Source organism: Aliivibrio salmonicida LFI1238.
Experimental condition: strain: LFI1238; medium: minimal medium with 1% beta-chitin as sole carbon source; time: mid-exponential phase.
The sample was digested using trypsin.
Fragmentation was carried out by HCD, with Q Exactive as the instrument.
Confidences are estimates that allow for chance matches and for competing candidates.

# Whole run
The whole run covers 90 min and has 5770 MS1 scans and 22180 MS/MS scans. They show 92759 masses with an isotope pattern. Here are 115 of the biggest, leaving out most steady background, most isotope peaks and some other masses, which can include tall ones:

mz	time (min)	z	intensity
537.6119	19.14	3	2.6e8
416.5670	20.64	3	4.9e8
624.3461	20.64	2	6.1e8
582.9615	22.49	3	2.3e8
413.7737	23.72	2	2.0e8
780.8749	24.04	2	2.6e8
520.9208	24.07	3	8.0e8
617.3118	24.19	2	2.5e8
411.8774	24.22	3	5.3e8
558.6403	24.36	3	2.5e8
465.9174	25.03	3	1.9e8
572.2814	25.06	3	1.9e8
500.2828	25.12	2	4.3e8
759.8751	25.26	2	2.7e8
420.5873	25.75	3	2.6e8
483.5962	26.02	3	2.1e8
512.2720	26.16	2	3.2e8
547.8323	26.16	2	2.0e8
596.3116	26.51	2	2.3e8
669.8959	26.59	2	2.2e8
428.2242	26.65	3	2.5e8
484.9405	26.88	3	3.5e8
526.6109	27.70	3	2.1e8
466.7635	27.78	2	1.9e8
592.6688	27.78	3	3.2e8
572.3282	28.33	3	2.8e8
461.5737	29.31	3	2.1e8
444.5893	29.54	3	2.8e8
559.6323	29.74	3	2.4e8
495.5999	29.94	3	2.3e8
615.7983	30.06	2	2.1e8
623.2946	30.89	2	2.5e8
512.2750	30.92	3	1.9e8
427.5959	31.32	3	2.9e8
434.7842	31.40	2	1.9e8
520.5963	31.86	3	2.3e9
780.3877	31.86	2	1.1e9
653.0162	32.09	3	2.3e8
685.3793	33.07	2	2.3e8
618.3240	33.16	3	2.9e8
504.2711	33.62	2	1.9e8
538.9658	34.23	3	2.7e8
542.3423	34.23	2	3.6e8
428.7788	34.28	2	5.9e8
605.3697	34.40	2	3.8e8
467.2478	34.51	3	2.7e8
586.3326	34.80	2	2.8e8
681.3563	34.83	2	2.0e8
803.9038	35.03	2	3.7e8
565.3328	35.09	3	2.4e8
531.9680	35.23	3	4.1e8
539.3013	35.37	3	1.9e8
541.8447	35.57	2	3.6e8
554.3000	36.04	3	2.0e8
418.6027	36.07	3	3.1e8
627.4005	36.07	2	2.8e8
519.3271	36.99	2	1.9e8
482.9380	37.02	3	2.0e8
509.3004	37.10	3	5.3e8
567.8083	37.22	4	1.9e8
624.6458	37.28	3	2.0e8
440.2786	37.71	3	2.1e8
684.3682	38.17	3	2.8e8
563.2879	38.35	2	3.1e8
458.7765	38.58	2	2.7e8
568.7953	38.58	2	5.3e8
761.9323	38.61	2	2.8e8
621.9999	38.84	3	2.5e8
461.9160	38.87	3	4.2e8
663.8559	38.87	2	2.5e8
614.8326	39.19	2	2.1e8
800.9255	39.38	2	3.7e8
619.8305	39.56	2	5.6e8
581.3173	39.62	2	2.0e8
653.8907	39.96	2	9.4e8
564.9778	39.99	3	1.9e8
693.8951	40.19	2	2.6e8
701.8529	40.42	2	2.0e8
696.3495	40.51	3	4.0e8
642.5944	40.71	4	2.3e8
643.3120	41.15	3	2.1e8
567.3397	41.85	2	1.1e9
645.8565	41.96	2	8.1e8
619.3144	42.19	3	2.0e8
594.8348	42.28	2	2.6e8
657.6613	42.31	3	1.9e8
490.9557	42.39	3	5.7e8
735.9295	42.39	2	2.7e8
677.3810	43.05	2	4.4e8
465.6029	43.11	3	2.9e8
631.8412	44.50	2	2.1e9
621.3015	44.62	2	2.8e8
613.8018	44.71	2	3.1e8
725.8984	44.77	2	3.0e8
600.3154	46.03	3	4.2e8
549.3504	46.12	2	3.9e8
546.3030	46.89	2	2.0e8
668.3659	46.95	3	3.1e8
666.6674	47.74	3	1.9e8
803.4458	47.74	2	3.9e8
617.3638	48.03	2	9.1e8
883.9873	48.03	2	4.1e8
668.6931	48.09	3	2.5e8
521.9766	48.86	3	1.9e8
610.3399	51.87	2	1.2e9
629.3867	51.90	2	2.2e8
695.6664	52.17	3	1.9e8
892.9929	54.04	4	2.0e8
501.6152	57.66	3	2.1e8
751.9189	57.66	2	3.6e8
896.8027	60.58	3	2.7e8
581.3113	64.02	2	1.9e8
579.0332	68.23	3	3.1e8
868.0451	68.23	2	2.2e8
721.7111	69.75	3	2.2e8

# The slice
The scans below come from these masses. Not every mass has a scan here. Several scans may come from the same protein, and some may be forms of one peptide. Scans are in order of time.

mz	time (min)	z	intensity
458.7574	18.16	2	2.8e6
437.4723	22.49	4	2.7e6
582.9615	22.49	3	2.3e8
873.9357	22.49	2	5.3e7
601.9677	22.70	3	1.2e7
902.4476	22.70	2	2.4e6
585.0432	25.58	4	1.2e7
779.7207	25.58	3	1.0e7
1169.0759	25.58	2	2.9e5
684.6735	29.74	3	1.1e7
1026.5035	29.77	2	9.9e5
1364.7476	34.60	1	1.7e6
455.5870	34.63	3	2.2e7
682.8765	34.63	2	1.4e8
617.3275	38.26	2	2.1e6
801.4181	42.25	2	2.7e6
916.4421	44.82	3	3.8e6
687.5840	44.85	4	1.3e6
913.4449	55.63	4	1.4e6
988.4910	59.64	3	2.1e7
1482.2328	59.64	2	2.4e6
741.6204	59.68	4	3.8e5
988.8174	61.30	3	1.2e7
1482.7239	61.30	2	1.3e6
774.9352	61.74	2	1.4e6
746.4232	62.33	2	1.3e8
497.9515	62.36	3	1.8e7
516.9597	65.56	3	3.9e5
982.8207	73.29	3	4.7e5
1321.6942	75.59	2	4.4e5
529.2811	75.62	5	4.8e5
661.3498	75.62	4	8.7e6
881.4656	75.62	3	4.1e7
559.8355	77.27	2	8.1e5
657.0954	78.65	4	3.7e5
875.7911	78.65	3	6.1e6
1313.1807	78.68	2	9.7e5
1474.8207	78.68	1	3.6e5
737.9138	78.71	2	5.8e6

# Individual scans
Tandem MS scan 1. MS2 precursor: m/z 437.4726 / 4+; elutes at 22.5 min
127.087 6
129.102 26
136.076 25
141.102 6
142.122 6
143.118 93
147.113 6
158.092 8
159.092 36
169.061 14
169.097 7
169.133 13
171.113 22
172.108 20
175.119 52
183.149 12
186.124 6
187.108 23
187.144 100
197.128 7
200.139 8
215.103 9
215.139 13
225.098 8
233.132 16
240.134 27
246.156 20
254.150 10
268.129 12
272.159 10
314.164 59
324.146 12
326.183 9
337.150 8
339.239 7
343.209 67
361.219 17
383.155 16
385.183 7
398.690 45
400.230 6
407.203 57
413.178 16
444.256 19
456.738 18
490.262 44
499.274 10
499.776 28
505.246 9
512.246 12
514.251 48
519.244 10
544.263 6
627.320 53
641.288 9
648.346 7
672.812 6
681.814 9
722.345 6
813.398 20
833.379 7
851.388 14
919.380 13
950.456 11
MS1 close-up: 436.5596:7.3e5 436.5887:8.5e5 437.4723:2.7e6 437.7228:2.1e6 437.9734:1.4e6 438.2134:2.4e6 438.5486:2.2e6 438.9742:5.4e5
Leading candidate: GITISTSHVEYDTPAR
Est. probability: 99%
Source protein: Elongation factor Tu (tuf, B6ENS0)
Fragment ions: 136.076: imm(Y) | 143.118: a2 | 158.092: y1-NH3 | 171.113: b2 | 172.108: y3++ | 175.119: y1 | 246.156: y2 | 254.150: b3-H2O | 272.159: b3 | 326.183: y3-NH3 | 343.209: y3 | 413.178: internal-STSH | 444.256: y4 | 544.263: y9++ | 672.812: y12-H2O++ | 681.814: y12++ | 722.345: y6 | 833.379: y7-H2O | 851.388: y7 | 950.456: y8

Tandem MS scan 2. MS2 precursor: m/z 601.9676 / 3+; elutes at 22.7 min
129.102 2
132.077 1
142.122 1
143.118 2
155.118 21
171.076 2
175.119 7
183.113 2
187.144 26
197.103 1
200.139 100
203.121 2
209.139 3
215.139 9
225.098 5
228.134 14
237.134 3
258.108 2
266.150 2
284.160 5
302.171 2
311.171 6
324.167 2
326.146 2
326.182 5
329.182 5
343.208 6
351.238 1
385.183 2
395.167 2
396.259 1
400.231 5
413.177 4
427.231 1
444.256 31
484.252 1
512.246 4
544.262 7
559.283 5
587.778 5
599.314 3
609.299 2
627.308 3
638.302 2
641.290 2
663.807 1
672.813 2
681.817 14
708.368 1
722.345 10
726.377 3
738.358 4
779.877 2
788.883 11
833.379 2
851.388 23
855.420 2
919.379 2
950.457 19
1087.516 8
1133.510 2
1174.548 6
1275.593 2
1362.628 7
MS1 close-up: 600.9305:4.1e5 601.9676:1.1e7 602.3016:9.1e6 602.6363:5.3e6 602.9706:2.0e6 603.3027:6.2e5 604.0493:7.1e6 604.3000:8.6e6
Compared with scan 1, the neutral mass is about 57.02 Da heavier. Recurring here: scan 1's y1, y3, y4, y6, y7, y8, y9++ and y12++. Shifted by that mass: scan 1's b2 to 228.134, b3 to 329.182.
Leading candidate: [Carbamidomethyl]-GITISTSHVEYDTPAR
Est. probability: 65%
Source protein: Elongation factor Tu (tuf, B6ENS0), if the peptide is right
Fragment ions: 175.119: y1 | 187.144: internal-IT-CO | 197.103: internal-SH-CO | 200.139: a2 | 209.139: internal-HV-CO | 215.139: internal-IT | 225.098: internal-SH | 228.134: b2 | 237.134: internal-HV | 284.160: internal-TIS-H2O | 302.171: internal-TIS | 311.171: b3-H2O | 324.167: internal-SHV | 326.146: internal-TSH | 326.182: y3-NH3 | 329.182: b3 | 343.208: y3 | 413.177: internal-STSH | 427.231: y4-NH3 | 444.256: y4 | 544.262: y9++ | 559.283: y5 | 587.778: y10++ | 638.302: y11++ | 672.813: y12-H2O++ | 681.817: y12++ | 722.345: y6 | 738.358: y13++ | 779.877: b14++ | 788.883: y14++ | 833.379: y7-H2O | 851.388: y7 | 950.457: y8 | 1087.516: y9 | 1174.548: y10 | 1275.593: y11 | 1362.628: y12

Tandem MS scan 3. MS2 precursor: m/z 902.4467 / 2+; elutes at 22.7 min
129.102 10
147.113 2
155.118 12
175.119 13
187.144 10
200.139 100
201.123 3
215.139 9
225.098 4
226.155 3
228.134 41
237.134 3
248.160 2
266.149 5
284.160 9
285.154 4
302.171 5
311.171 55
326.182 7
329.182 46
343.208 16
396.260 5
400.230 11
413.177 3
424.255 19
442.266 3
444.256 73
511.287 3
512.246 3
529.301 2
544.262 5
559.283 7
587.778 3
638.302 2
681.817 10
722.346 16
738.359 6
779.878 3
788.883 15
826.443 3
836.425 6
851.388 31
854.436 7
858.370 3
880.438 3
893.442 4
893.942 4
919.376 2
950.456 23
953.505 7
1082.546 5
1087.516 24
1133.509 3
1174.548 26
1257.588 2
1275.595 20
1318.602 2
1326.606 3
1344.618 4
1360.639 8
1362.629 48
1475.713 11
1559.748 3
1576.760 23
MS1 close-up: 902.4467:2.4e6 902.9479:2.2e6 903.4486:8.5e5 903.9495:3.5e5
Compared with scan 1, this peptide measures about 57.02 Da heavier. Shared peaks include scan 1's y1, y3, y4, y6, y7, y8, y9++ and y12++. Shifted by that mass: scan 1's b2 to 228.134, b3 to 329.182.
Leading candidate: [Carbamidomethyl]-GITISTSHVEYDTPAR
Est. probability: 65%
Source protein: Elongation factor Tu (tuf, B6ENS0), if the peptide is right
Fragment ions: 175.119: y1 | 187.144: internal-IT-CO | 200.139: a2 | 201.123: internal-IS | 215.139: internal-IT | 225.098: internal-SH | 228.134: b2 | 237.134: internal-HV | 284.160: internal-TIS-H2O | 302.171: internal-TIS | 311.171: b3-H2O | 326.182: y3-NH3 | 329.182: b3 | 343.208: y3 | 413.177: internal-STSH | 424.255: b4-H2O | 442.266: b4 | 444.256: y4 | 511.287: b5-H2O | 529.301: b5 | 544.262: y9++ | 559.283: y5 | 587.778: y10++ | 638.302: y11++ | 681.817: y12++ | 722.346: y6 | 738.359: y13++ | 779.878: b14++ | 788.883: y14++ | 826.443: a8 | 836.425: b8-H2O | 851.388: y7 | 854.436: b8 | 893.442: precursor-H2O++ | 893.942: precursor-H2O++ isotope | 950.456: y8 | 953.505: b9 | 1082.546: b10 | 1087.516: y9 | 1174.548: y10 | 1257.588: y11-H2O | 1275.595: y11 | 1344.618: y12-H2O | 1360.639: b12 | 1362.629: y12 | 1475.713: y13 | 1576.760: y14

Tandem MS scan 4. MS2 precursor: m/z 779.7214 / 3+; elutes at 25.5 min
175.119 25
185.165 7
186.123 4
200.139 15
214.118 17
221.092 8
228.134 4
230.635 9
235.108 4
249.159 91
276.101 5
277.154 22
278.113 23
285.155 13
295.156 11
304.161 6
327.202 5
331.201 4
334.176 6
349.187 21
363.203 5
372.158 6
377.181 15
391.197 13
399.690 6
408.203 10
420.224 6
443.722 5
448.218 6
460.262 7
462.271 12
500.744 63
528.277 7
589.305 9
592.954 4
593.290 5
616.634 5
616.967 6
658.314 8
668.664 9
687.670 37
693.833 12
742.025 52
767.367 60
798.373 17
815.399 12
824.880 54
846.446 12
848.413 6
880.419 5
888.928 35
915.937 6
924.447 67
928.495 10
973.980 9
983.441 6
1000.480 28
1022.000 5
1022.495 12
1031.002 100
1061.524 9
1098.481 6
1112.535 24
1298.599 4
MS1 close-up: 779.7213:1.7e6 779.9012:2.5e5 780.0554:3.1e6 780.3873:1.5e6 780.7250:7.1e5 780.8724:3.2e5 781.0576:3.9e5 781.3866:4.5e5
Leading candidate: IYGGVAKDFASIDNAPEERER
Est. probability: 99%
Source protein: Elongation factor Tu (tuf, B6ENS0)
Fragment ions: 175.119: y1 | 200.139: internal-AK | 214.118: internal-GGV | 221.092: internal-YG | 228.134: internal-GVA | 230.635: y3++ | 249.159: a2 | 277.154: b2 | 278.113: internal-YGG | 285.155: internal-GGVA | 295.156: y4++ | 304.161: y2 | 334.176: b3 | 363.203: a4 | 377.181: internal-YGGV | 391.197: b4 | 399.690: y6-NH3++ | 408.203: y6++ | 443.722: y7++ | 460.262: y3 | 500.744: y8++ | 589.305: y4 | 658.314: y11++ | 668.664: y18+++ | 687.670: y19+++ | 693.833: y12++ | 742.025: y20+++ | 767.367: y13++ | 798.373: y6-NH3 | 815.399: y6 | 824.880: y14++ | 880.419: y15-NH3++ | 888.928: y15++ | 915.937: y16-NH3++ | 924.447: y16++ | 973.980: y17++ | 1000.480: y8 | 1022.000: y19-H2O++ | 1022.495: y19-NH3++ | 1031.002: y19++ | 1098.481: y9-NH3 | 1112.535: y20++ | 1298.599: y11-NH3

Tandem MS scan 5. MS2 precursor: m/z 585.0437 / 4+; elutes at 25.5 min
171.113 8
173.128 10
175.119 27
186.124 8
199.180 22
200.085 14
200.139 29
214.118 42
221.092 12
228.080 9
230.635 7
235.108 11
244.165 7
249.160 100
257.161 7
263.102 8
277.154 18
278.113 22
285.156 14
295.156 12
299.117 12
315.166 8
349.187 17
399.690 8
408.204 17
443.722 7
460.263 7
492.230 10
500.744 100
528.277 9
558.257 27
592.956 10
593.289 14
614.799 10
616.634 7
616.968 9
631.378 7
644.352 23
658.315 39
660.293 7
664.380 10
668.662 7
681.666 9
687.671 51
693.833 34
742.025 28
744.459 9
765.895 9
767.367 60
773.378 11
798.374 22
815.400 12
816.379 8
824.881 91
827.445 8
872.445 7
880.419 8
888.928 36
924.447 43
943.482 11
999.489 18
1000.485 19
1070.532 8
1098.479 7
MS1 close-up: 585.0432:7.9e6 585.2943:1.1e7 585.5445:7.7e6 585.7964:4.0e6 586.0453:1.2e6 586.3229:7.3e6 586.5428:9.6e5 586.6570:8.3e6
Same neutral mass as scan 4, in a different charge state and at about the same time. The peaks in common include scan 4's y12++, y13++, y14++, y15++, y16++, y18+++, y19+++ and y20+++.
Leading candidate: IYGGVAKDFASIDNAPEERER
Est. probability: 99%
Source protein: Elongation factor Tu (tuf, B6ENS0)
Fragment ions: 171.113: internal-VA | 175.119: y1 | 200.139: internal-AK | 214.118: internal-GGV | 221.092: internal-YG | 230.635: y3++ | 235.108: internal-DF-CO | 249.160: a2 | 263.102: internal-DF | 277.154: b2 | 278.113: internal-YGG | 285.156: internal-GGVA | 295.156: y4++ | 315.166: internal-AKD | 399.690: y6-NH3++ | 408.204: y6++ | 443.722: y7++ | 460.263: y3 | 492.230: y8-NH3++ | 500.744: y8++ | 558.257: y9++ | 592.956: y15+++ | 593.289: y15+++ isotope | 614.799: y10++ | 616.634: y16+++ | 616.968: y16+++ isotope | 658.315: y11++ | 668.662: y18+++ | 687.671: y19+++ | 693.833: y12++ | 742.025: y20+++ | 767.367: y13++ | 798.374: y6-NH3 | 815.400: y6 | 824.881: y14++ | 880.419: y15-NH3++ | 888.928: y15++ | 924.447: y16++ | 1000.485: y8 | 1098.479: y9-NH3

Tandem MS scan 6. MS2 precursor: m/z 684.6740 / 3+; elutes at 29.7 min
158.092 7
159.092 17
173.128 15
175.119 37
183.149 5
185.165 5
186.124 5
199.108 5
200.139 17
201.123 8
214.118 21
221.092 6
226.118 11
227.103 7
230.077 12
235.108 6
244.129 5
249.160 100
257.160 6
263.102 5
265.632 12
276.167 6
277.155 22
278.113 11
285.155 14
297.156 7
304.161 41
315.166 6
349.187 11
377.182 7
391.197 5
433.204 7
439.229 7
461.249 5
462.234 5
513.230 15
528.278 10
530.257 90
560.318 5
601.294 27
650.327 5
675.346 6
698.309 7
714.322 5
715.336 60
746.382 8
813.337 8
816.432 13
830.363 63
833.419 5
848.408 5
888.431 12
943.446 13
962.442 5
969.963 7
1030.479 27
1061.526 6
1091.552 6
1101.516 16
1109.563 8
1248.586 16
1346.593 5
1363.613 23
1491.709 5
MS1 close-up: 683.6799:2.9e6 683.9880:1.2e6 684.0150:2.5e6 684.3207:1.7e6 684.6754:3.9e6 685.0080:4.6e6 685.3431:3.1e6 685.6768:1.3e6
Against scan 4, this peptide measures about 285.14 Da lighter. Recurring here: that scan's b2, b4, y1 and y2. Moved by the same mass, divided by the ion's charge: that scan's y6 to 530.257 (y4 here), y6++ to 265.632 (y4++ here), y8 to 715.336 (y6 here), y19++ to 888.431 (y17++ here), y20++ to 969.963 (y18++ here).
Leading candidate: IYGGVAKDFASIDNAPEER
Est. probability: 99%
Source protein: Elongation factor Tu (tuf, B6ENS0)
Fragment ions: 158.092: y1-NH3 | 173.128: internal-SI-CO | 175.119: y1 | 199.108: internal-PE-CO | 200.139: internal-AK | 201.123: internal-SI | 214.118: internal-GGV | 221.092: internal-YG | 227.103: internal-PE | 230.077: internal-DN | 235.108: internal-DF-CO | 244.129: internal-KD | 249.160: a2 | 263.102: internal-DF | 265.632: y4++ | 277.155: b2 | 278.113: internal-YGG | 285.155: internal-GGVA | 304.161: y2 | 315.166: internal-AKD | 377.182: internal-YGGV | 391.197: b4 | 433.204: y3 | 462.234: internal-AKDF | 513.230: y4-NH3 | 530.257: y4 | 601.294: y5 | 698.309: y6-NH3 | 715.336: y6 | 813.337: y7-NH3 | 830.363: y7 | 888.431: y17++ | 943.446: y8 | 969.963: y18++ | 1030.479: y9 | 1091.552: b11-H2O | 1101.516: y10 | 1109.563: b11 | 1248.586: y11 | 1346.593: y12-NH3 | 1363.613: y12 | 1491.709: y13

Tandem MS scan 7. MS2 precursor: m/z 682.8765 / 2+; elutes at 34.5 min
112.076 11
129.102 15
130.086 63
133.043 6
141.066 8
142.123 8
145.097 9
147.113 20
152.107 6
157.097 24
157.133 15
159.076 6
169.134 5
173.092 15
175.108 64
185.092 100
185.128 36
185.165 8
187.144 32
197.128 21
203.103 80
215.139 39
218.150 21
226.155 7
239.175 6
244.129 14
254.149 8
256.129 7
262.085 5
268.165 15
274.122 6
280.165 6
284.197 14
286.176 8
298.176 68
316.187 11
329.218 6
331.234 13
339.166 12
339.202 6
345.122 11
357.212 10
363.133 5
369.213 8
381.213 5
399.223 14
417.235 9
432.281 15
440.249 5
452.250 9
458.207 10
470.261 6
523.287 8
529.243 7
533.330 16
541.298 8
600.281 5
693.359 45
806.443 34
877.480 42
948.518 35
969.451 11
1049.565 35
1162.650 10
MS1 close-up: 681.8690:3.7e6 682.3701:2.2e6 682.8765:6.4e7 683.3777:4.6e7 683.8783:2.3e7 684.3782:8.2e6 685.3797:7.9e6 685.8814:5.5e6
Leading candidate: TTLTAAIC[Carbamidomethyl]TTLAK
Est. probability: 99%
Source protein: Elongation factor Tu (tuf, B6ENS0)
Fragment ions: 129.102: y1-H2O | 130.086: y1-NH3 | 133.043: imm(C(cam)) | 145.097: internal-TA-CO | 147.113: y1 | 157.133: internal-AI-CO | 173.092: internal-TA | 175.108: a2 | 185.092: b2-H2O | 185.128: internal-AI | 187.144: internal-TL-CO | 197.128: internal-TL-H2O | 203.103: b2 | 215.139: internal-TL | 218.150: y2 | 244.129: internal-TAA | 262.085: internal-C[Carbamidomethyl]T | 268.165: internal-LTA-H2O | 274.122: internal-IC[Carbamidomethyl] | 286.176: internal-LTA | 298.176: b3-H2O | 316.187: b3 | 331.234: y3 | 345.122: internal-C[Carbamidomethyl]TT-H2O | 357.212: internal-LTAA | 363.133: internal-C[Carbamidomethyl]TT | 399.223: b4-H2O | 417.235: b4 | 432.281: y4 | 470.261: b5-H2O | 533.330: y5 | 541.298: b6-H2O | 693.359: y6 | 806.443: y7 | 877.480: y8 | 948.518: y9 | 1049.565: y10 | 1162.650: y11

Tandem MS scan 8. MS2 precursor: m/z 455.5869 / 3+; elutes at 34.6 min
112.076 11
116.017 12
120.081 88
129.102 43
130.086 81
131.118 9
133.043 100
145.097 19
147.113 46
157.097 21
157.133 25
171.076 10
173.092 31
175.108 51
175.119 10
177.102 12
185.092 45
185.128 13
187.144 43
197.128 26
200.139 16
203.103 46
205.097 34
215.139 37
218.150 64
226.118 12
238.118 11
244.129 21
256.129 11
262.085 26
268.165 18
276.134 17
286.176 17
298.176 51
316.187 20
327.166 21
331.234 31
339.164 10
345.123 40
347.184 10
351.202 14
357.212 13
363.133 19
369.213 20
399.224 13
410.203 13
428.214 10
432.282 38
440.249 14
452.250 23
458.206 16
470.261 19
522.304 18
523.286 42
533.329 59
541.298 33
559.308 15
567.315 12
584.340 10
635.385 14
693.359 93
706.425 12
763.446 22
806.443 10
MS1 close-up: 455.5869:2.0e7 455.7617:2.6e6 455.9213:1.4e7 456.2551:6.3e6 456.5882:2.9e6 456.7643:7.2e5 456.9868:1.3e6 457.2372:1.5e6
The same neutral mass as scan 7, at another charge and at about the same time. Shared peaks include scan 7's b3, y1, y2, y3, y4, y5, y6 and y7.
Leading candidate: TTLTAAIC[Carbamidomethyl]TTLAK
Est. probability: 99%
Source protein: Elongation factor Tu (tuf, B6ENS0)
Fragment ions: 129.102: y1-H2O | 130.086: y1-NH3 | 133.043: imm(C(cam)) | 145.097: internal-TA-CO | 147.113: y1 | 157.133: internal-AI-CO | 173.092: internal-TA | 175.108: a2 | 185.092: b2-H2O | 185.128: internal-AI | 187.144: internal-TL-CO | 197.128: internal-TL-H2O | 200.139: y2-H2O | 203.103: b2 | 215.139: internal-TL | 218.150: y2 | 226.118: internal-TAA-H2O | 244.129: internal-TAA | 262.085: internal-C[Carbamidomethyl]T | 268.165: internal-LTA-H2O | 286.176: internal-LTA | 298.176: b3-H2O | 316.187: b3 | 331.234: y3 | 345.123: internal-C[Carbamidomethyl]TT-H2O | 347.184: y6++ | 357.212: internal-LTAA | 363.133: internal-C[Carbamidomethyl]TT | 399.224: b4-H2O | 432.282: y4 | 470.261: b5-H2O | 533.329: y5 | 541.298: b6-H2O | 559.308: b6 | 693.359: y6 | 806.443: y7

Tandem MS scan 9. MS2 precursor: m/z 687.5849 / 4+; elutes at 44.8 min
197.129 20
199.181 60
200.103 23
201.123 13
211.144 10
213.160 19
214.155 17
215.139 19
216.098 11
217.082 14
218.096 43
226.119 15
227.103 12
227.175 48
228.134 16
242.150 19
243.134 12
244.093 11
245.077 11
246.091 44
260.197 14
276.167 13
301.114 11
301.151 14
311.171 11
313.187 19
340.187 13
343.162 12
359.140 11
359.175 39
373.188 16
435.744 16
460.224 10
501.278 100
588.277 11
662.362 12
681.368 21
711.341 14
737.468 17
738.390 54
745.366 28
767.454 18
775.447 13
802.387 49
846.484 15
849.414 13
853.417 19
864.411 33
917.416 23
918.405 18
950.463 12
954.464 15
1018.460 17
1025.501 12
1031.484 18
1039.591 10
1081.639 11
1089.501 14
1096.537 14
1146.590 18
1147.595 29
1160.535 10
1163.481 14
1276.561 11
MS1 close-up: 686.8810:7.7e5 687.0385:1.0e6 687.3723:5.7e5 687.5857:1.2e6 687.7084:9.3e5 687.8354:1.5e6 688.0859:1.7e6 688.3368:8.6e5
Leading candidate: NMITGAAQM[Oxidation]DGGILVVAATDGPM[Oxidation]PQTR
Est. probability: 99%
Source protein: Elongation factor Tu (tuf, B6ENS0)
Fragment ions: 200.103: internal-GAA | 218.096: a2 | 228.134: internal-GGI | 242.150: internal-VAA | 246.091: b2 | 276.167: y2 | 301.151: internal-TGAA | 343.162: internal-DGGI | 359.175: b3 | 373.188: y6++ | 460.224: b4 | 501.278: y4 | 588.277: b6 | 681.368: y6-CH4SO | 738.390: y7-CH4SO | 745.366: y6 | 802.387: y7 | 853.417: y8-CH4SO | 917.416: y8 | 954.464: y9-CH4SO | 1018.460: y9 | 1025.501: y10-CH4SO | 1089.501: y10 | 1096.537: y11-CH4SO | 1160.535: y11 | 1163.481: b12 | 1276.561: b13
Likely interfering peptide: ILNDAALTLSWR (2+, m/z 686.89): 227.175: b2 | 662.362: y5 | 775.447: y6 | 846.484: y7 | 1146.590: y10

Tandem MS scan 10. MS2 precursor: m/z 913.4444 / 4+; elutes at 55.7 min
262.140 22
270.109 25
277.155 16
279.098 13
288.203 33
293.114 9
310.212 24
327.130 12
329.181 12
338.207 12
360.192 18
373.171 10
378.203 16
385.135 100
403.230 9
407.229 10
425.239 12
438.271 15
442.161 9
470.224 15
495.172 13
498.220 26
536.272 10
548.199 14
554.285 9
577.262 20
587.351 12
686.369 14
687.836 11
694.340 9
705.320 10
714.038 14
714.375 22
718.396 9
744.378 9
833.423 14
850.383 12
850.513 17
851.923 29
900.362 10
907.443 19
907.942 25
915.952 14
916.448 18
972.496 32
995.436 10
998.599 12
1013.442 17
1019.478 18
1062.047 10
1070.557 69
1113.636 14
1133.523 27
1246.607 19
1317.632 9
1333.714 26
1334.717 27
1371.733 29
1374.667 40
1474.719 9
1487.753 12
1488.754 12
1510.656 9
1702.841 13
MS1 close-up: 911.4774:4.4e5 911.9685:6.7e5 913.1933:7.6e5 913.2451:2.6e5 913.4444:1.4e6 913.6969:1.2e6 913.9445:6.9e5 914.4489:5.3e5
Leading candidate: ELLSEYDYPGDDLPVIQGSALGALNGEKQWEDK selected as M+1
Est. probability: 99%
Source protein: Elongation factor Tu (tuf, B6ENS0)
Fragment ions: 262.140: y2 | 270.109: internal-PGD | 279.098: internal-YD | 293.114: internal-EY | 310.212: internal-LPV | 329.181: internal-GSAL | 338.207: b3-H2O | 373.171: y3-H2O | 385.135: internal-PGDD | 425.239: b4-H2O | 438.271: internal-PVIQ | 442.161: internal-YDY | 495.172: internal-SEYD | 498.220: internal-PGDDL | 554.285: b5-H2O | 577.262: y4 | 687.836: y12++ | 705.320: y5 | 714.038: y20+++ | 714.375: y20+++ isotope | 744.378: y13++ | 850.383: b7 | 851.923: y16++ | 907.443: y17-NH3++ | 907.942: y17-NH3++ isotope | 915.952: y17++ | 916.448: y17++ isotope | 972.496: y18++ | 995.436: b8-H2O | 1013.442: b8 | 1019.478: y8 | 1062.047: y20-NH3++ | 1070.557: y20++ | 1133.523: y9 | 1246.607: y10 | 1317.632: y11 | 1374.667: y12 | 1487.753: y13 | 1488.754: y13 isotope | 1510.656: b13 | 1702.841: y16

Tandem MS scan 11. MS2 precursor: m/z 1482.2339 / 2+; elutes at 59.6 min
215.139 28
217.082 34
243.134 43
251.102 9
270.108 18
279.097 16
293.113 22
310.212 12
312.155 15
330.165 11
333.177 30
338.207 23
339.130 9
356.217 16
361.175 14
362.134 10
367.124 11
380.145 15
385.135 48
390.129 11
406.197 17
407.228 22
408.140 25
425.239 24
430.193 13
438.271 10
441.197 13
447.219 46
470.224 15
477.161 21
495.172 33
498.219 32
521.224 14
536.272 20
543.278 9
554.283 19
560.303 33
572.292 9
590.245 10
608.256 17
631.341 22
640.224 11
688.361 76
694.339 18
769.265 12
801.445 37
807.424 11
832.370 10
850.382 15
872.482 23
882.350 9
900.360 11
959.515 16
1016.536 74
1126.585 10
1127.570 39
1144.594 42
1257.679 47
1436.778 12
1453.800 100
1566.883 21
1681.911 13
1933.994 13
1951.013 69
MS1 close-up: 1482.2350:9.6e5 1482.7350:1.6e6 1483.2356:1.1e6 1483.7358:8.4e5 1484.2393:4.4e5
Leading candidate: ELLSEYDYPGDDLPVIQGSALGALNGEK
Est. probability: 99%
Source protein: Elongation factor Tu (tuf, B6ENS0)
Fragment ions: 215.139: a2 | 217.082: internal-SE | 243.134: b2 | 251.102: internal-YD-CO | 270.108: internal-PGD | 279.097: internal-YD | 293.113: internal-EY | 310.212: internal-LPV | 312.155: internal-LSE-H2O | 330.165: internal-LSE | 333.177: y3 | 338.207: b3-H2O | 356.217: b3 | 362.134: internal-SEY-H2O | 380.145: internal-SEY | 385.135: internal-PGDD | 390.129: internal-EYD-H2O | 408.140: internal-EYD | 425.239: b4-H2O | 430.193: y4-NH3 | 438.271: internal-PVIQ | 441.197: internal-DDLP | 447.219: y4 | 495.172: internal-SEYD | 498.219: internal-PGDDL | 543.278: y5-NH3 | 554.283: b5-H2O | 560.303: y5 | 572.292: b5 | 631.341: y6 | 688.361: y7 | 801.445: y8 | 832.370: b7-H2O | 850.382: b7 | 872.482: y9 | 959.515: y10 | 1016.536: y11 | 1126.585: y12-H2O | 1127.570: y12-NH3 | 1144.594: y12 | 1257.679: y13 | 1436.778: y15-NH3 | 1453.800: y15 | 1566.883: y16 | 1681.911: y17 | 1933.994: y20-NH3 | 1951.013: y20

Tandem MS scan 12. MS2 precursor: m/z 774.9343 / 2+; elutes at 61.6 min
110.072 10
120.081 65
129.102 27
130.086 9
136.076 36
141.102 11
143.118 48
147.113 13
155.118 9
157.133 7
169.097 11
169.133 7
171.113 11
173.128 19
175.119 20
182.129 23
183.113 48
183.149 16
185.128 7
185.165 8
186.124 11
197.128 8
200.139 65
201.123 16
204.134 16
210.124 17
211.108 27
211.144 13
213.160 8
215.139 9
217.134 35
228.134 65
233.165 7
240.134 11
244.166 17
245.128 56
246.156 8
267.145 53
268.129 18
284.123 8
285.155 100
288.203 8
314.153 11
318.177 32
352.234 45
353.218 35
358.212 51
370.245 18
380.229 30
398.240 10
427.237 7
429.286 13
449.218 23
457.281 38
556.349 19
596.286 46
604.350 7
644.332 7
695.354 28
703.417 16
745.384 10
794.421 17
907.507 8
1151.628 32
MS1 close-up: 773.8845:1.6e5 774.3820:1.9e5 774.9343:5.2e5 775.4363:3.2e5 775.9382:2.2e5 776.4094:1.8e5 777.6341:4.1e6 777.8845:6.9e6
Leading candidate: QVGIPFIVVFMNK[Carbamidomethyl]
Est. probability: 50%
Could also be: QVGIPFIVVFM[Carbamidomethyl]NK - 15%
Source protein: Elongation factor Tu (tuf, B6ENS0), if the peptide is right
Fragment ions, taking the likeliest candidate: 120.081: imm(F) | 143.118: internal-GI-CO | 171.113: internal-GI | 183.149: internal-IP-CO | 185.165: internal-IV-CO | 186.124: y1-H2O | 200.139: a2 | 204.134: y1 | 210.124: b2-H2O | 211.108: b2-NH3 | 211.144: internal-IP | 213.160: internal-IV | 217.134: internal-PF-CO | 228.134: b2 | 245.128: internal-PF | 267.145: b3-H2O | 268.129: b3-NH3 | 285.155: b3 | 318.177: y2 | 358.212: internal-IPF | 370.245: a4 | 380.229: b4-H2O | 398.240: b4 | 449.218: y3 | 457.281: internal-PFIV | 556.349: internal-PFIVV | 596.286: y4 | 695.354: y5 | 703.417: internal-PFIVVF | 794.421: y6 | 907.507: y7 | 1151.628: y9

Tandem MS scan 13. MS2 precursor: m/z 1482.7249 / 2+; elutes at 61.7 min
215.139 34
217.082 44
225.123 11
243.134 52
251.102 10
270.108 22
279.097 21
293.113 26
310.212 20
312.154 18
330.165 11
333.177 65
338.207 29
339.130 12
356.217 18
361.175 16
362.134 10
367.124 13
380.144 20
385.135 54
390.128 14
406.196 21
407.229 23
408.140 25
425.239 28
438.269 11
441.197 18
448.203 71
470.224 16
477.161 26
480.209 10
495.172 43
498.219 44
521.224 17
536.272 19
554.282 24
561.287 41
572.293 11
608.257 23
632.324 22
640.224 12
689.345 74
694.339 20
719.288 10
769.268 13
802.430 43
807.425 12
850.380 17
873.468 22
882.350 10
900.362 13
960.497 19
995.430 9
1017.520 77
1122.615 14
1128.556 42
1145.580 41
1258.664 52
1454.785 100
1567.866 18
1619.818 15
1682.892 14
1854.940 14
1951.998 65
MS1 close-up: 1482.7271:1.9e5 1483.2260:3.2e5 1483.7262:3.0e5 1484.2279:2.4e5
Relative to scan 11, the neutral mass is about 0.98 Da heavier. Recurring here: scan 11's b2, b3, b5, b7 and y3. Moved by the same mass: scan 11's y4 to 448.203, y5 to 561.287, y6 to 632.324, y7 to 689.345, y8 to 802.430.
Leading candidate: ELLSEYDYPGDDLPVIQGSALGALN[Deamidated]GEK
Est. probability: 99%
Source protein: Elongation factor Tu (tuf, B6ENS0)
Fragment ions: 215.139: a2 | 217.082: internal-SE | 225.123: b2-H2O | 243.134: b2 | 251.102: internal-YD-CO | 270.108: internal-PGD | 279.097: internal-YD | 293.113: internal-EY | 310.212: internal-LPV | 312.154: internal-LSE-H2O | 330.165: internal-LSE | 333.177: y3 | 338.207: b3-H2O | 356.217: b3 | 362.134: internal-SEY-H2O | 380.144: internal-SEY | 385.135: internal-PGDD | 390.128: internal-EYD-H2O | 408.140: internal-EYD | 425.239: b4-H2O | 438.269: internal-PVIQ | 441.197: internal-DDLP | 448.203: y4 | 495.172: internal-SEYD | 498.219: internal-PGDDL | 554.282: b5-H2O | 561.287: y5 | 572.293: b5 | 632.324: y6 | 689.345: y7 | 802.430: y8 | 850.380: b7 | 873.468: y9 | 960.497: y10 | 995.430: b8-H2O | 1017.520: y11 | 1128.556: y12-NH3 | 1145.580: y12 | 1258.664: y13 | 1454.785: y15 | 1567.866: y16 | 1682.892: y17 | 1854.940: y19 | 1951.998: y20

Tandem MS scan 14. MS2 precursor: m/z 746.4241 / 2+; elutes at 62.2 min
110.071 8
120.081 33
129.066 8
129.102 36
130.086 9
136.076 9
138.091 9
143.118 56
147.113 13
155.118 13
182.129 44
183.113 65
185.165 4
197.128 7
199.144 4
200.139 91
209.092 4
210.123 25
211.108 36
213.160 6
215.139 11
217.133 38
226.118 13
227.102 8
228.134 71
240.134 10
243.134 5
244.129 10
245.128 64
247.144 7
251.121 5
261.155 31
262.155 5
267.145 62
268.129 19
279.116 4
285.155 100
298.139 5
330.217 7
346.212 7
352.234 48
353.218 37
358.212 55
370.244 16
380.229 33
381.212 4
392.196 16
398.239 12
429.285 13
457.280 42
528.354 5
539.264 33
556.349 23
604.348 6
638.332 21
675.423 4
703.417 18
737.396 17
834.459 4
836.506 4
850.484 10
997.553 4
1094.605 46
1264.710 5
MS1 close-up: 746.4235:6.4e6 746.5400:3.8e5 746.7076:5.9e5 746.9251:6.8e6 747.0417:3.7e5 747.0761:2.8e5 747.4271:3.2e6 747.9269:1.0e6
Leading candidate: QVGIPFIVVFMNK
Est. probability: 99%
Source protein: Elongation factor Tu (tuf, B6ENS0)
Fragment ions: 120.081: imm(F) | 129.102: y1-H2O | 130.086: y1-NH3 | 147.113: y1 | 185.165: internal-IV-CO | 199.144: internal-VV | 200.139: a2 | 210.123: b2-H2O | 211.108: b2-NH3 | 213.160: internal-IV | 217.133: internal-PF-CO | 228.134: b2 | 244.129: y2-NH3 | 245.128: internal-PF | 247.144: internal-VF | 251.121: internal-FM-CO | 261.155: y2 | 267.145: b3-H2O | 268.129: b3-NH3 | 279.116: internal-FM | 285.155: b3 | 346.212: internal-VVF | 358.212: internal-IPF | 370.244: a4 | 380.229: b4-H2O | 381.212: b4-NH3 | 392.196: y3 | 398.239: b4 | 457.280: internal-PFIV | 539.264: y4 | 556.349: internal-PFIVV | 604.348: y10++ | 638.332: y5 | 703.417: internal-PFIVVF | 737.396: y6 | 836.506: b8-H2O | 850.484: y7 | 997.553: y8 | 1094.605: y9 | 1264.710: y11

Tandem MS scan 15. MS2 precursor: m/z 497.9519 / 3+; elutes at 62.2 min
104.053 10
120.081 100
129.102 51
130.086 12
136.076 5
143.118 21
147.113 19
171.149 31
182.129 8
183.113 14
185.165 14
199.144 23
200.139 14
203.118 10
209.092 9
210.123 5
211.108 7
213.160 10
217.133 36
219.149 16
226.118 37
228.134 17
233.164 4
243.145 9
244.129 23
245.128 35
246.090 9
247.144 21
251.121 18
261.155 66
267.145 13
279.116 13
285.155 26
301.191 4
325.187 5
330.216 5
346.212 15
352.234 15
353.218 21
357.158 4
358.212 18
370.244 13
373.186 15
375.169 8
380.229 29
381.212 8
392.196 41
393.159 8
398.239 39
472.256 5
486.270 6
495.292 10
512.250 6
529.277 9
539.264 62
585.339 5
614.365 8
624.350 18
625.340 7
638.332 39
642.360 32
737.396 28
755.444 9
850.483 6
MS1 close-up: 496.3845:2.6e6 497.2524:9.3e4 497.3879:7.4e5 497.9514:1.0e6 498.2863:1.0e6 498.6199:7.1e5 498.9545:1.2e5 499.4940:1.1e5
The same neutral mass as scan 14, at another charge and at about the same time. The peaks in common include that scan's b4, y1, y2, y3, y4, y5, y6 and y7.
Leading candidate: QVGIPFIVVFMNK
Est. probability: 99%
Source protein: Elongation factor Tu (tuf, B6ENS0)
Fragment ions: 104.053: imm(M) | 120.081: imm(F) | 129.102: y1-H2O | 130.086: y1-NH3 | 147.113: y1 | 171.149: internal-VV-CO | 185.165: internal-IV-CO | 199.144: internal-VV | 200.139: a2 | 210.123: b2-H2O | 211.108: b2-NH3 | 213.160: internal-IV | 217.133: internal-PF-CO | 219.149: internal-VF-CO | 228.134: b2 | 243.145: y2-H2O | 244.129: y2-NH3 | 245.128: internal-PF | 246.090: internal-MN | 247.144: internal-VF | 251.121: internal-FM-CO | 261.155: y2 | 267.145: b3-H2O | 279.116: internal-FM | 285.155: b3 | 346.212: internal-VVF | 358.212: internal-IPF | 370.244: a4 | 375.169: y3-NH3 | 380.229: b4-H2O | 381.212: b4-NH3 | 392.196: y3 | 393.159: internal-FMN | 398.239: b4 | 495.292: b5 | 539.264: y4 | 614.365: a6 | 624.350: b6-H2O | 638.332: y5 | 642.360: b6 | 737.396: y6 | 755.444: b7 | 850.483: y7

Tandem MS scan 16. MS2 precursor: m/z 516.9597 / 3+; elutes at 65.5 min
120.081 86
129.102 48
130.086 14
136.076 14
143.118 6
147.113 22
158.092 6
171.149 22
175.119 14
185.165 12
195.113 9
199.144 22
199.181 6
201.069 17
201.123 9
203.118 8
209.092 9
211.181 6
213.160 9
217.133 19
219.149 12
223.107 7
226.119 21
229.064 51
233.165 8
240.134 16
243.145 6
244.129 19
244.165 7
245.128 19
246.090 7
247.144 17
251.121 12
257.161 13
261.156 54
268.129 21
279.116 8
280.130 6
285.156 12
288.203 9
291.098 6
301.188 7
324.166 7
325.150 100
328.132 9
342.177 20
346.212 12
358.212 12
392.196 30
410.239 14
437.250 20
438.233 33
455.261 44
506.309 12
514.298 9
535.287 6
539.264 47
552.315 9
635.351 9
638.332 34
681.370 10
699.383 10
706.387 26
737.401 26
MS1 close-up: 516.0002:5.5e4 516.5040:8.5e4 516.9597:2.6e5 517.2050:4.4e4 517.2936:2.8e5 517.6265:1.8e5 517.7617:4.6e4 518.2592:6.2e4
Compared with scan 15, the neutral mass is about 57.02 Da heavier. The peaks in common include that scan's y1, y2, y3, y4, y5 and y6. Shifted by that mass: that scan's b2 to 285.156, b3 to 342.177, b4 to 455.261, b5 to 552.315, b6 to 699.383.
Leading candidate: [Carbamidomethyl]-QVGIPFIVVFMNK
Est. probability: 60%
Source protein: Elongation factor Tu (tuf, B6ENS0), if the peptide is right
Fragment ions: 120.081: imm(F) | 129.102: y1-H2O | 130.086: y1-NH3 | 147.113: y1 | 158.092: a1 | 171.149: internal-VV-CO | 185.165: internal-IV-CO | 199.144: internal-VV | 213.160: internal-IV | 217.133: internal-PF-CO | 219.149: internal-VF-CO | 243.145: y2-H2O | 244.129: y2-NH3 | 245.128: internal-PF | 246.090: internal-MN | 247.144: internal-VF | 251.121: internal-FM-CO | 257.161: a2 | 261.156: y2 | 268.129: b2-NH3 | 279.116: internal-FM | 285.156: b2 | 324.166: b3-H2O | 325.150: b3-NH3 | 342.177: b3 | 346.212: internal-VVF | 358.212: internal-IPF | 392.196: y3 | 437.250: b4-H2O | 438.233: b4-NH3 | 455.261: b4 | 535.287: b5-NH3 | 539.264: y4 | 552.315: b5 | 638.332: y5 | 681.370: b6-H2O | 699.383: b6 | 737.401: y6

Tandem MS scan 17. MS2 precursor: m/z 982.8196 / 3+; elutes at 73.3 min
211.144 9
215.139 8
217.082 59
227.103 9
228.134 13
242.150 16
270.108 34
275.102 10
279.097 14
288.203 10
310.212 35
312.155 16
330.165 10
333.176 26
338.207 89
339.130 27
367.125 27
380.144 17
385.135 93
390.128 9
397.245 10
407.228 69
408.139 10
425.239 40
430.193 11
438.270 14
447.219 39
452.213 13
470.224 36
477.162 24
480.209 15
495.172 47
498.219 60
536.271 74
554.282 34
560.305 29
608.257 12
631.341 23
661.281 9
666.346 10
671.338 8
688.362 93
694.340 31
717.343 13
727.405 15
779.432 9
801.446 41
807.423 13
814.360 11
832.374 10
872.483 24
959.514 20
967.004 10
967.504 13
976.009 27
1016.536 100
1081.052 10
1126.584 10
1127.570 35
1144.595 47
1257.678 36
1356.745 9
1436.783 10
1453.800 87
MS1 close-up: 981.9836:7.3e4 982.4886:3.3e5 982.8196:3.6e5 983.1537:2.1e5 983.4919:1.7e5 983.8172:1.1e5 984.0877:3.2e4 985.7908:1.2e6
Leading candidate: unassigned

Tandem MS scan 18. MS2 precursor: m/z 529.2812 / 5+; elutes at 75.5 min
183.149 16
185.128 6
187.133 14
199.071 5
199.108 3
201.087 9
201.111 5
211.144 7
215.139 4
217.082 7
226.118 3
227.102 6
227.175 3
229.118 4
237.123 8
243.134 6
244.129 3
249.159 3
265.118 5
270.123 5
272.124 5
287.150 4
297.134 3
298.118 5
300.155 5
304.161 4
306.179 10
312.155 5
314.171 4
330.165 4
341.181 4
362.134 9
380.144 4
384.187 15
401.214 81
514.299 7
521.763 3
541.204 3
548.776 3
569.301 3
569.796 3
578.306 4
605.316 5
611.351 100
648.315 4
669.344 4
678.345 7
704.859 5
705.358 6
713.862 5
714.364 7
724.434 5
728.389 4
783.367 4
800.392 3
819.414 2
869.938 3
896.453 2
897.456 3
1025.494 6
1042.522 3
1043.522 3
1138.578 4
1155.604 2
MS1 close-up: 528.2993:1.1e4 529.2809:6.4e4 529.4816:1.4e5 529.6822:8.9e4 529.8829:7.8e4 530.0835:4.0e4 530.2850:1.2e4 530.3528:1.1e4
Leading candidate: QWEDKIIELAEALDTYIPLPER
Est. probability: 90%
Source protein: Elongation factor Tu (tuf, B6ENS0)
Fragment ions: 183.149: internal-IP-CO | 185.128: internal-LA | 199.071: internal-DT-H2O | 199.108: internal-PE-CO | 201.087: internal-AE | 201.111: y3++ | 211.144: internal-IP | 215.139: internal-IE-CO | 217.082: internal-DT | 227.102: internal-PE | 227.175: internal-II | 229.118: internal-LD | 237.123: internal-TY-CO | 243.134: internal-IE | 244.129: internal-DK | 265.118: internal-TY | 272.124: internal-AEA | 287.150: a2 | 297.134: b2-H2O | 298.118: b2-NH3 | 300.155: internal-ALD | 304.161: y2 | 306.179: y5++ | 312.155: internal-LDT-H2O | 314.171: internal-ELA | 330.165: internal-LDT | 362.134: internal-DTY-H2O | 380.144: internal-DTY | 384.187: y3-NH3 | 401.214: y3 | 514.299: y4 | 521.763: b8++ | 541.204: b4-H2O | 569.301: b9-H2O++ | 569.796: b9-NH3++ | 578.306: b9++ | 605.316: b10-NH3++ | 611.351: y5 | 669.344: b11-H2O++ | 678.345: b11++ | 704.859: b12-H2O++ | 705.358: b12-H2O++ isotope | 713.862: b12++ | 714.364: b12++ isotope | 724.434: y6 | 783.367: b6-NH3 | 800.392: b6 | 896.453: b7-NH3 | 897.456: b7-NH3 isotope | 1025.494: b8-NH3 | 1042.522: b8 | 1043.522: b8 isotope | 1138.578: b9-NH3 | 1155.604: b9

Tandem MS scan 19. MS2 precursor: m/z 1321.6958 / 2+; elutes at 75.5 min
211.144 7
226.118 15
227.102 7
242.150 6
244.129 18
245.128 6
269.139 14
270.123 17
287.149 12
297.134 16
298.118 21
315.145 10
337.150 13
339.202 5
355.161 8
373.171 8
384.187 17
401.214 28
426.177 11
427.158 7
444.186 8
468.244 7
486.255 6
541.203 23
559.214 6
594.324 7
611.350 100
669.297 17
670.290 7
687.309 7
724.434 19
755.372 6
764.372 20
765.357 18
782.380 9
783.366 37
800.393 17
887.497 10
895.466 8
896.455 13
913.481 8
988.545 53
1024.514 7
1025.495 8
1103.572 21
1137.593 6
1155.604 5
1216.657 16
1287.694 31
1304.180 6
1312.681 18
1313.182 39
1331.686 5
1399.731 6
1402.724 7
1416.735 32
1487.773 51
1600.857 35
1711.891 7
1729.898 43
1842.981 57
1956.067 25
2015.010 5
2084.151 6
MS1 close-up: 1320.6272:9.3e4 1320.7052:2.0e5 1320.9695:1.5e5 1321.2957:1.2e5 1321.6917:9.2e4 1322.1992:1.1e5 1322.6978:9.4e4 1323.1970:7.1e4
Same neutral mass as scan 18, in a different charge state and at about the same time. Shared peaks include that scan's b6, b9, y3, y5 and y6.
Leading candidate: QWEDKIIELAEALDTYIPLPER
Est. probability: 99%
Source protein: Elongation factor Tu (tuf, B6ENS0)
Fragment ions: 211.144: internal-IP | 227.102: internal-PE | 244.129: internal-DK | 287.149: a2 | 297.134: b2-H2O | 298.118: b2-NH3 | 315.145: b2 | 355.161: internal-EDK-H2O | 373.171: internal-EDK | 384.187: y3-NH3 | 401.214: y3 | 426.177: b3-H2O | 427.158: b3-NH3 | 444.186: b3 | 486.255: internal-EDKI | 541.203: b4-H2O | 559.214: b4 | 594.324: y5-NH3 | 611.350: y5 | 669.297: b5-H2O | 687.309: b5 | 724.434: y6 | 782.380: b6-H2O | 783.366: b6-NH3 | 800.393: b6 | 887.497: y7 | 895.466: b7-H2O | 896.455: b7-NH3 | 913.481: b7 | 988.545: y8 | 1024.514: b8-H2O | 1025.495: b8-NH3 | 1103.572: y9 | 1137.593: b9-H2O | 1155.604: b9 | 1216.657: y10 | 1287.694: y11 | 1312.681: precursor-H2O++ | 1313.182: precursor-NH3++ | 1416.735: y12 | 1487.773: y13 | 1600.857: y14 | 1711.891: y15-H2O | 1729.898: y15 | 1842.981: y16 | 1956.067: y17 | 2015.010: b17-NH3 | 2084.151: y18

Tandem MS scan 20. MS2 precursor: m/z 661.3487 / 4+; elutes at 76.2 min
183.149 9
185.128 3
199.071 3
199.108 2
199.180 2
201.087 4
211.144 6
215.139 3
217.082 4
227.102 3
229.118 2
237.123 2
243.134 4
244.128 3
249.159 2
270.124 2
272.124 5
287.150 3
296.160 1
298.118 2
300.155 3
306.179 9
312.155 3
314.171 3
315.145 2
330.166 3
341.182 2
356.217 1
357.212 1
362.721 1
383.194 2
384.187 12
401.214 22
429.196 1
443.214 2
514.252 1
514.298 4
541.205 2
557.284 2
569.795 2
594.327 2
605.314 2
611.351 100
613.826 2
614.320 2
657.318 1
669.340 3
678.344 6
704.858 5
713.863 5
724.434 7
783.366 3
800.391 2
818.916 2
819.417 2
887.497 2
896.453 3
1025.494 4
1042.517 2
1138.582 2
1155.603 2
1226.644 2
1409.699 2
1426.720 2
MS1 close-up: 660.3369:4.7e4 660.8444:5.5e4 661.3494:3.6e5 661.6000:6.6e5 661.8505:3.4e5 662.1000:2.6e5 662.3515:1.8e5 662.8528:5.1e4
The same neutral mass as scan 18, in a different charge state. Recurring here: that scan's b9, b11++, b12++, y3, y4, y5, y5++ and y6.
Leading candidate: QWEDKIIELAEALDTYIPLPER
Est. probability: 99%
Source protein: Elongation factor Tu (tuf, B6ENS0)
Fragment ions: 183.149: internal-IP-CO | 185.128: internal-LA | 199.071: internal-DT-H2O | 199.108: internal-PE-CO | 201.087: internal-AE | 211.144: internal-IP | 215.139: internal-IE-CO | 217.082: internal-DT | 227.102: internal-PE | 229.118: internal-LD | 243.134: internal-IE | 244.128: internal-DK | 272.124: internal-AEA | 287.150: a2 | 296.160: internal-ELA-H2O | 298.118: b2-NH3 | 300.155: internal-ALD | 306.179: y5++ | 312.155: internal-LDT-H2O | 314.171: internal-ELA | 315.145: b2 | 330.166: internal-LDT | 356.217: internal-IIE | 357.212: internal-DKI | 362.721: y6++ | 384.187: y3-NH3 | 401.214: y3 | 429.196: internal-EALD | 443.214: internal-ELAE | 514.298: y4 | 541.205: b4-H2O | 569.795: b9-NH3++ | 594.327: y5-NH3 | 605.314: b10-NH3++ | 611.351: y5 | 613.826: b10++ | 669.340: b11-H2O++ | 678.344: b11++ | 704.858: b12-H2O++ | 713.863: b12++ | 724.434: y6 | 783.366: b6-NH3 | 800.391: b6 | 818.916: b14-H2O++ | 819.417: b14-H2O++ isotope | 887.497: y7 | 896.453: b7-NH3 | 1025.494: b8-NH3 | 1042.517: b8 | 1138.582: b9-NH3 | 1155.603: b9 | 1226.644: b10 | 1409.699: b12-NH3 | 1426.720: b12

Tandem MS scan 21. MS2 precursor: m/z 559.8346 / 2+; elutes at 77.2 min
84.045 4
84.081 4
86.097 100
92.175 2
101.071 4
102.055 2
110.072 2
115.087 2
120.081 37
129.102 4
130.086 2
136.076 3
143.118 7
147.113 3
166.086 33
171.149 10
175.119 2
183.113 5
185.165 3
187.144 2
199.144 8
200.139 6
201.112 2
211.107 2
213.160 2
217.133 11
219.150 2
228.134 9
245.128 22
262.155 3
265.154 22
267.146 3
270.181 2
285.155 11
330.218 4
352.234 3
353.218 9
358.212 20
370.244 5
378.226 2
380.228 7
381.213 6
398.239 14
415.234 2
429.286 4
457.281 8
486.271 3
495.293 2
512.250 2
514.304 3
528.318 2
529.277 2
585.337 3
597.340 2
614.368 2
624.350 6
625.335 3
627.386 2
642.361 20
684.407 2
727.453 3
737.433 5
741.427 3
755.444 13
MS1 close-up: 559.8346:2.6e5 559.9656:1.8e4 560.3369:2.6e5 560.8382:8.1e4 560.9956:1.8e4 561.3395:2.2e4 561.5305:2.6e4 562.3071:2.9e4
Relative to scan 14, the neutral mass is about 373.18 Da lighter. The peaks in common include scan 14's b2, b3 and b4. Moved by the same mass: that scan's y4 to 166.086 (y1 here), y5 to 265.154 (y2 here).
Leading candidate: QVGIPFIVVF
Est. probability: 99%
Source protein: Elongation factor Tu (tuf, B6ENS0)
Fragment ions: 84.045: imm(Q-NH3) | 86.097: imm(L/I) | 101.071: a1 | 120.081: imm(F) | 166.086: y1 | 171.149: internal-VV-CO | 185.165: internal-IV-CO | 199.144: internal-VV | 200.139: a2 | 211.107: b2-NH3 | 213.160: internal-IV | 217.133: internal-PF-CO | 228.134: b2 | 245.128: internal-PF | 265.154: y2 | 267.146: b3-H2O | 270.181: internal-VGI | 285.155: b3 | 358.212: internal-IPF | 370.244: a4 | 380.228: b4-H2O | 381.213: b4-NH3 | 398.239: b4 | 415.234: internal-GIPF | 457.281: internal-PFIV | 495.293: b5 | 614.368: a6 | 624.350: b6-H2O | 625.335: b6-NH3 | 642.361: b6 | 727.453: a7 | 737.433: b7-H2O | 755.444: b7

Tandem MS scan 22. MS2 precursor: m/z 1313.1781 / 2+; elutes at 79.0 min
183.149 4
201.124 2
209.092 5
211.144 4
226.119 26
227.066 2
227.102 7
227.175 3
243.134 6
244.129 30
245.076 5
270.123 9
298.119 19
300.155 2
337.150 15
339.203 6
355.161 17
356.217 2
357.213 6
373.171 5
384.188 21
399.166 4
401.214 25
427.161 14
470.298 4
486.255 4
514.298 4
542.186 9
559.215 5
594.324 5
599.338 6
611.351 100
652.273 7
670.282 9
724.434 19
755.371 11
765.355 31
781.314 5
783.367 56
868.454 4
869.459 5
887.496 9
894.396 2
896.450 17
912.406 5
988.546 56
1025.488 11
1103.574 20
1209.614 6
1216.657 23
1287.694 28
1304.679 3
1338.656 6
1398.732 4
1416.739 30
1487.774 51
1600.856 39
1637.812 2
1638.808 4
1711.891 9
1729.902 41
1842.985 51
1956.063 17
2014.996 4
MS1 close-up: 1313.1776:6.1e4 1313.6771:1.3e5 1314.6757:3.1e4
Relative to scan 20, this peptide measures about 17.02 Da lighter. The peaks in common include that scan's y3, y4, y5, y6 and y7. Shifted by that mass: scan 20's b2 to 298.119, b6 to 783.367, b8 to 1025.488, b10 to 1209.614.
Leading candidate: [Gln->pyro-Glu]-QWEDKIIELAEALDTYIPLPER
Est. probability: 99%
Source protein: Elongation factor Tu (tuf, B6ENS0)
Fragment ions: 183.149: internal-IP-CO | 209.092: internal-PE-H2O | 211.144: internal-IP | 227.066: internal-ED-H2O | 227.102: internal-PE | 227.175: internal-II | 243.134: internal-IE | 244.129: internal-DK | 245.076: internal-ED | 270.123: a2 | 298.119: b2 | 300.155: internal-ALD | 355.161: internal-EDK-H2O | 356.217: internal-IIE | 357.213: internal-DKI | 373.171: internal-EDK | 384.188: y3-NH3 | 399.166: a3 | 401.214: y3 | 427.161: b3 | 470.298: internal-DKII | 486.255: internal-EDKI | 514.298: y4 | 542.186: b4 | 594.324: y5-NH3 | 611.351: y5 | 652.273: b5-H2O | 670.282: b5 | 724.434: y6 | 755.371: a6 | 765.355: b6-H2O | 783.367: b6 | 868.454: a7 | 887.496: y7 | 896.450: b7 | 988.546: y8 | 1025.488: b8 | 1103.574: y9 | 1209.614: b10 | 1216.657: y10 | 1287.694: y11 | 1338.656: b11 | 1398.732: y12-H2O | 1416.739: y12 | 1487.774: y13 | 1600.856: y14 | 1637.812: b14 | 1638.808: b14 isotope | 1711.891: y15-H2O | 1729.902: y15 | 1842.985: y16 | 1956.063: y17 | 2014.996: b17

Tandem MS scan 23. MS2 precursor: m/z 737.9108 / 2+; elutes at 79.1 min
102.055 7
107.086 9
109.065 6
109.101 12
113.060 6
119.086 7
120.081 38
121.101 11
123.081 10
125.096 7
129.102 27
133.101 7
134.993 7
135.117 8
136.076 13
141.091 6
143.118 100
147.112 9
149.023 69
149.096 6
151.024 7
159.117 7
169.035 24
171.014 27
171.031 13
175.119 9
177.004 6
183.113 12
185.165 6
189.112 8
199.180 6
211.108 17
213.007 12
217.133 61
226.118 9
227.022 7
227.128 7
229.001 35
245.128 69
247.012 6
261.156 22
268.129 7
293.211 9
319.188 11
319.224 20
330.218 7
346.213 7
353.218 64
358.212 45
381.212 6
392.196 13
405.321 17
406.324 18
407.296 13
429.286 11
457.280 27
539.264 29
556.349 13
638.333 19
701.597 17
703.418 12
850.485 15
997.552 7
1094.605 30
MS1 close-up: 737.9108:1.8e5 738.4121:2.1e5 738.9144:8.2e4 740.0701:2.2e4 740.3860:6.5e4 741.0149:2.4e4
Compared with scan 14, the neutral mass is about 17.03 Da lighter. Recurring here: that scan's y1, y2, y3, y4, y5, y7, y8 and y9. Shifted by that mass: scan 14's b2 to 211.108, b3 to 268.129, b4 to 381.212.
Leading candidate: [Gln->pyro-Glu]-QVGIPFIVVFMNK
Est. probability: 99%
Source protein: Elongation factor Tu (tuf, B6ENS0)
Fragment ions: 120.081: imm(F) | 129.102: y1-H2O | 147.112: y1 | 183.113: a2 | 211.108: b2 | 261.156: y2 | 268.129: b3 | 353.218: a4 | 381.212: b4 | 392.196: y3 | 539.264: y4 | 638.333: y5 | 850.485: y7 | 997.552: y8 | 1094.605: y9

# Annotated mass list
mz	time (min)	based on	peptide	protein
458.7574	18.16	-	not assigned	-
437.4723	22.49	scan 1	GITISTSHVEYDTPAR	tuf
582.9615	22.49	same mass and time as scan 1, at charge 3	GITISTSHVEYDTPAR	tuf
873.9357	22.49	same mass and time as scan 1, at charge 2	GITISTSHVEYDTPAR	tuf
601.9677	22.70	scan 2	[Carbamidomethyl]-GITISTSHVEYDTPAR (uncertain)	tuf, if the peptide is right
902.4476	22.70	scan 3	[Carbamidomethyl]-GITISTSHVEYDTPAR (uncertain)	tuf, if the peptide is right
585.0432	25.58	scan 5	IYGGVAKDFASIDNAPEERER	tuf
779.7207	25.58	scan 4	IYGGVAKDFASIDNAPEERER	tuf
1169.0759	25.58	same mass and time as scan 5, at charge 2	IYGGVAKDFASIDNAPEERER	tuf
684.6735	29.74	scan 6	IYGGVAKDFASIDNAPEER	tuf
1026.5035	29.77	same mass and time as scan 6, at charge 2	IYGGVAKDFASIDNAPEER	tuf
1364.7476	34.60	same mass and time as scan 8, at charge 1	TTLTAAIC[Carbamidomethyl]TTLAK	tuf
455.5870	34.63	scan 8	TTLTAAIC[Carbamidomethyl]TTLAK	tuf
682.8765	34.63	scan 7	TTLTAAIC[Carbamidomethyl]TTLAK	tuf
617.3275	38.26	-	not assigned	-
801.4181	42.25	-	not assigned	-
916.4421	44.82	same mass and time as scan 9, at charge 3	NMITGAAQM[Oxidation]DGGILVVAATDGPM[Oxidation]PQTR	tuf
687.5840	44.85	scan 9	NMITGAAQM[Oxidation]DGGILVVAATDGPM[Oxidation]PQTR	tuf
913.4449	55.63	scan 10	ELLSEYDYPGDDLPVIQGSALGALNGEKQWEDK selected as M+1	tuf
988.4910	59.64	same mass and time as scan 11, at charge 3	ELLSEYDYPGDDLPVIQGSALGALNGEK	tuf
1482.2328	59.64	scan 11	ELLSEYDYPGDDLPVIQGSALGALNGEK	tuf
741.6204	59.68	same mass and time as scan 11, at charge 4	ELLSEYDYPGDDLPVIQGSALGALNGEK	tuf
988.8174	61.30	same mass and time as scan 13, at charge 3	ELLSEYDYPGDDLPVIQGSALGALN[Deamidated]GEK	tuf
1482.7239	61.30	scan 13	ELLSEYDYPGDDLPVIQGSALGALN[Deamidated]GEK	tuf
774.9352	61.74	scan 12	QVGIPFIVVFMNK[Carbamidomethyl] (uncertain)	tuf, if the peptide is right
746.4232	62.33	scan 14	QVGIPFIVVFMNK	tuf
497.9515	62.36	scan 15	QVGIPFIVVFMNK	tuf
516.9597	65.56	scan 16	[Carbamidomethyl]-QVGIPFIVVFMNK (uncertain)	tuf, if the peptide is right
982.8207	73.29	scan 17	not assigned	-
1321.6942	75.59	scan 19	QWEDKIIELAEALDTYIPLPER	tuf
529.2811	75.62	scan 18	QWEDKIIELAEALDTYIPLPER	tuf
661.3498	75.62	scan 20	QWEDKIIELAEALDTYIPLPER	tuf
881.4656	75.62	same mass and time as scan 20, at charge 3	QWEDKIIELAEALDTYIPLPER	tuf
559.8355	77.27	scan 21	QVGIPFIVVF	tuf
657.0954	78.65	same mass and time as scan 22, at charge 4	[Gln->pyro-Glu]-QWEDKIIELAEALDTYIPLPER	tuf
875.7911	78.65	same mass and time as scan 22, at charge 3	[Gln->pyro-Glu]-QWEDKIIELAEALDTYIPLPER	tuf
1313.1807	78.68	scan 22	[Gln->pyro-Glu]-QWEDKIIELAEALDTYIPLPER	tuf
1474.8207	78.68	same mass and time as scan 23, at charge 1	[Gln->pyro-Glu]-QVGIPFIVVFMNK	tuf
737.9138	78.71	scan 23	[Gln->pyro-Glu]-QVGIPFIVVFMNK	tuf

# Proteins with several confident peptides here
- Scans 1, 4, 5, 6, 7, 8, 9, 10, 11, 13, 14, 15, 18, 19, 20, 21, 22 and 23: 10 peptides of Elongation factor Tu (tuf, B6ENS0). These scans cover residues 26-75, 91-117, 125-137 and 156-205 of its 394 residues. Scans 2, 3, 12 and 16 may belong here too.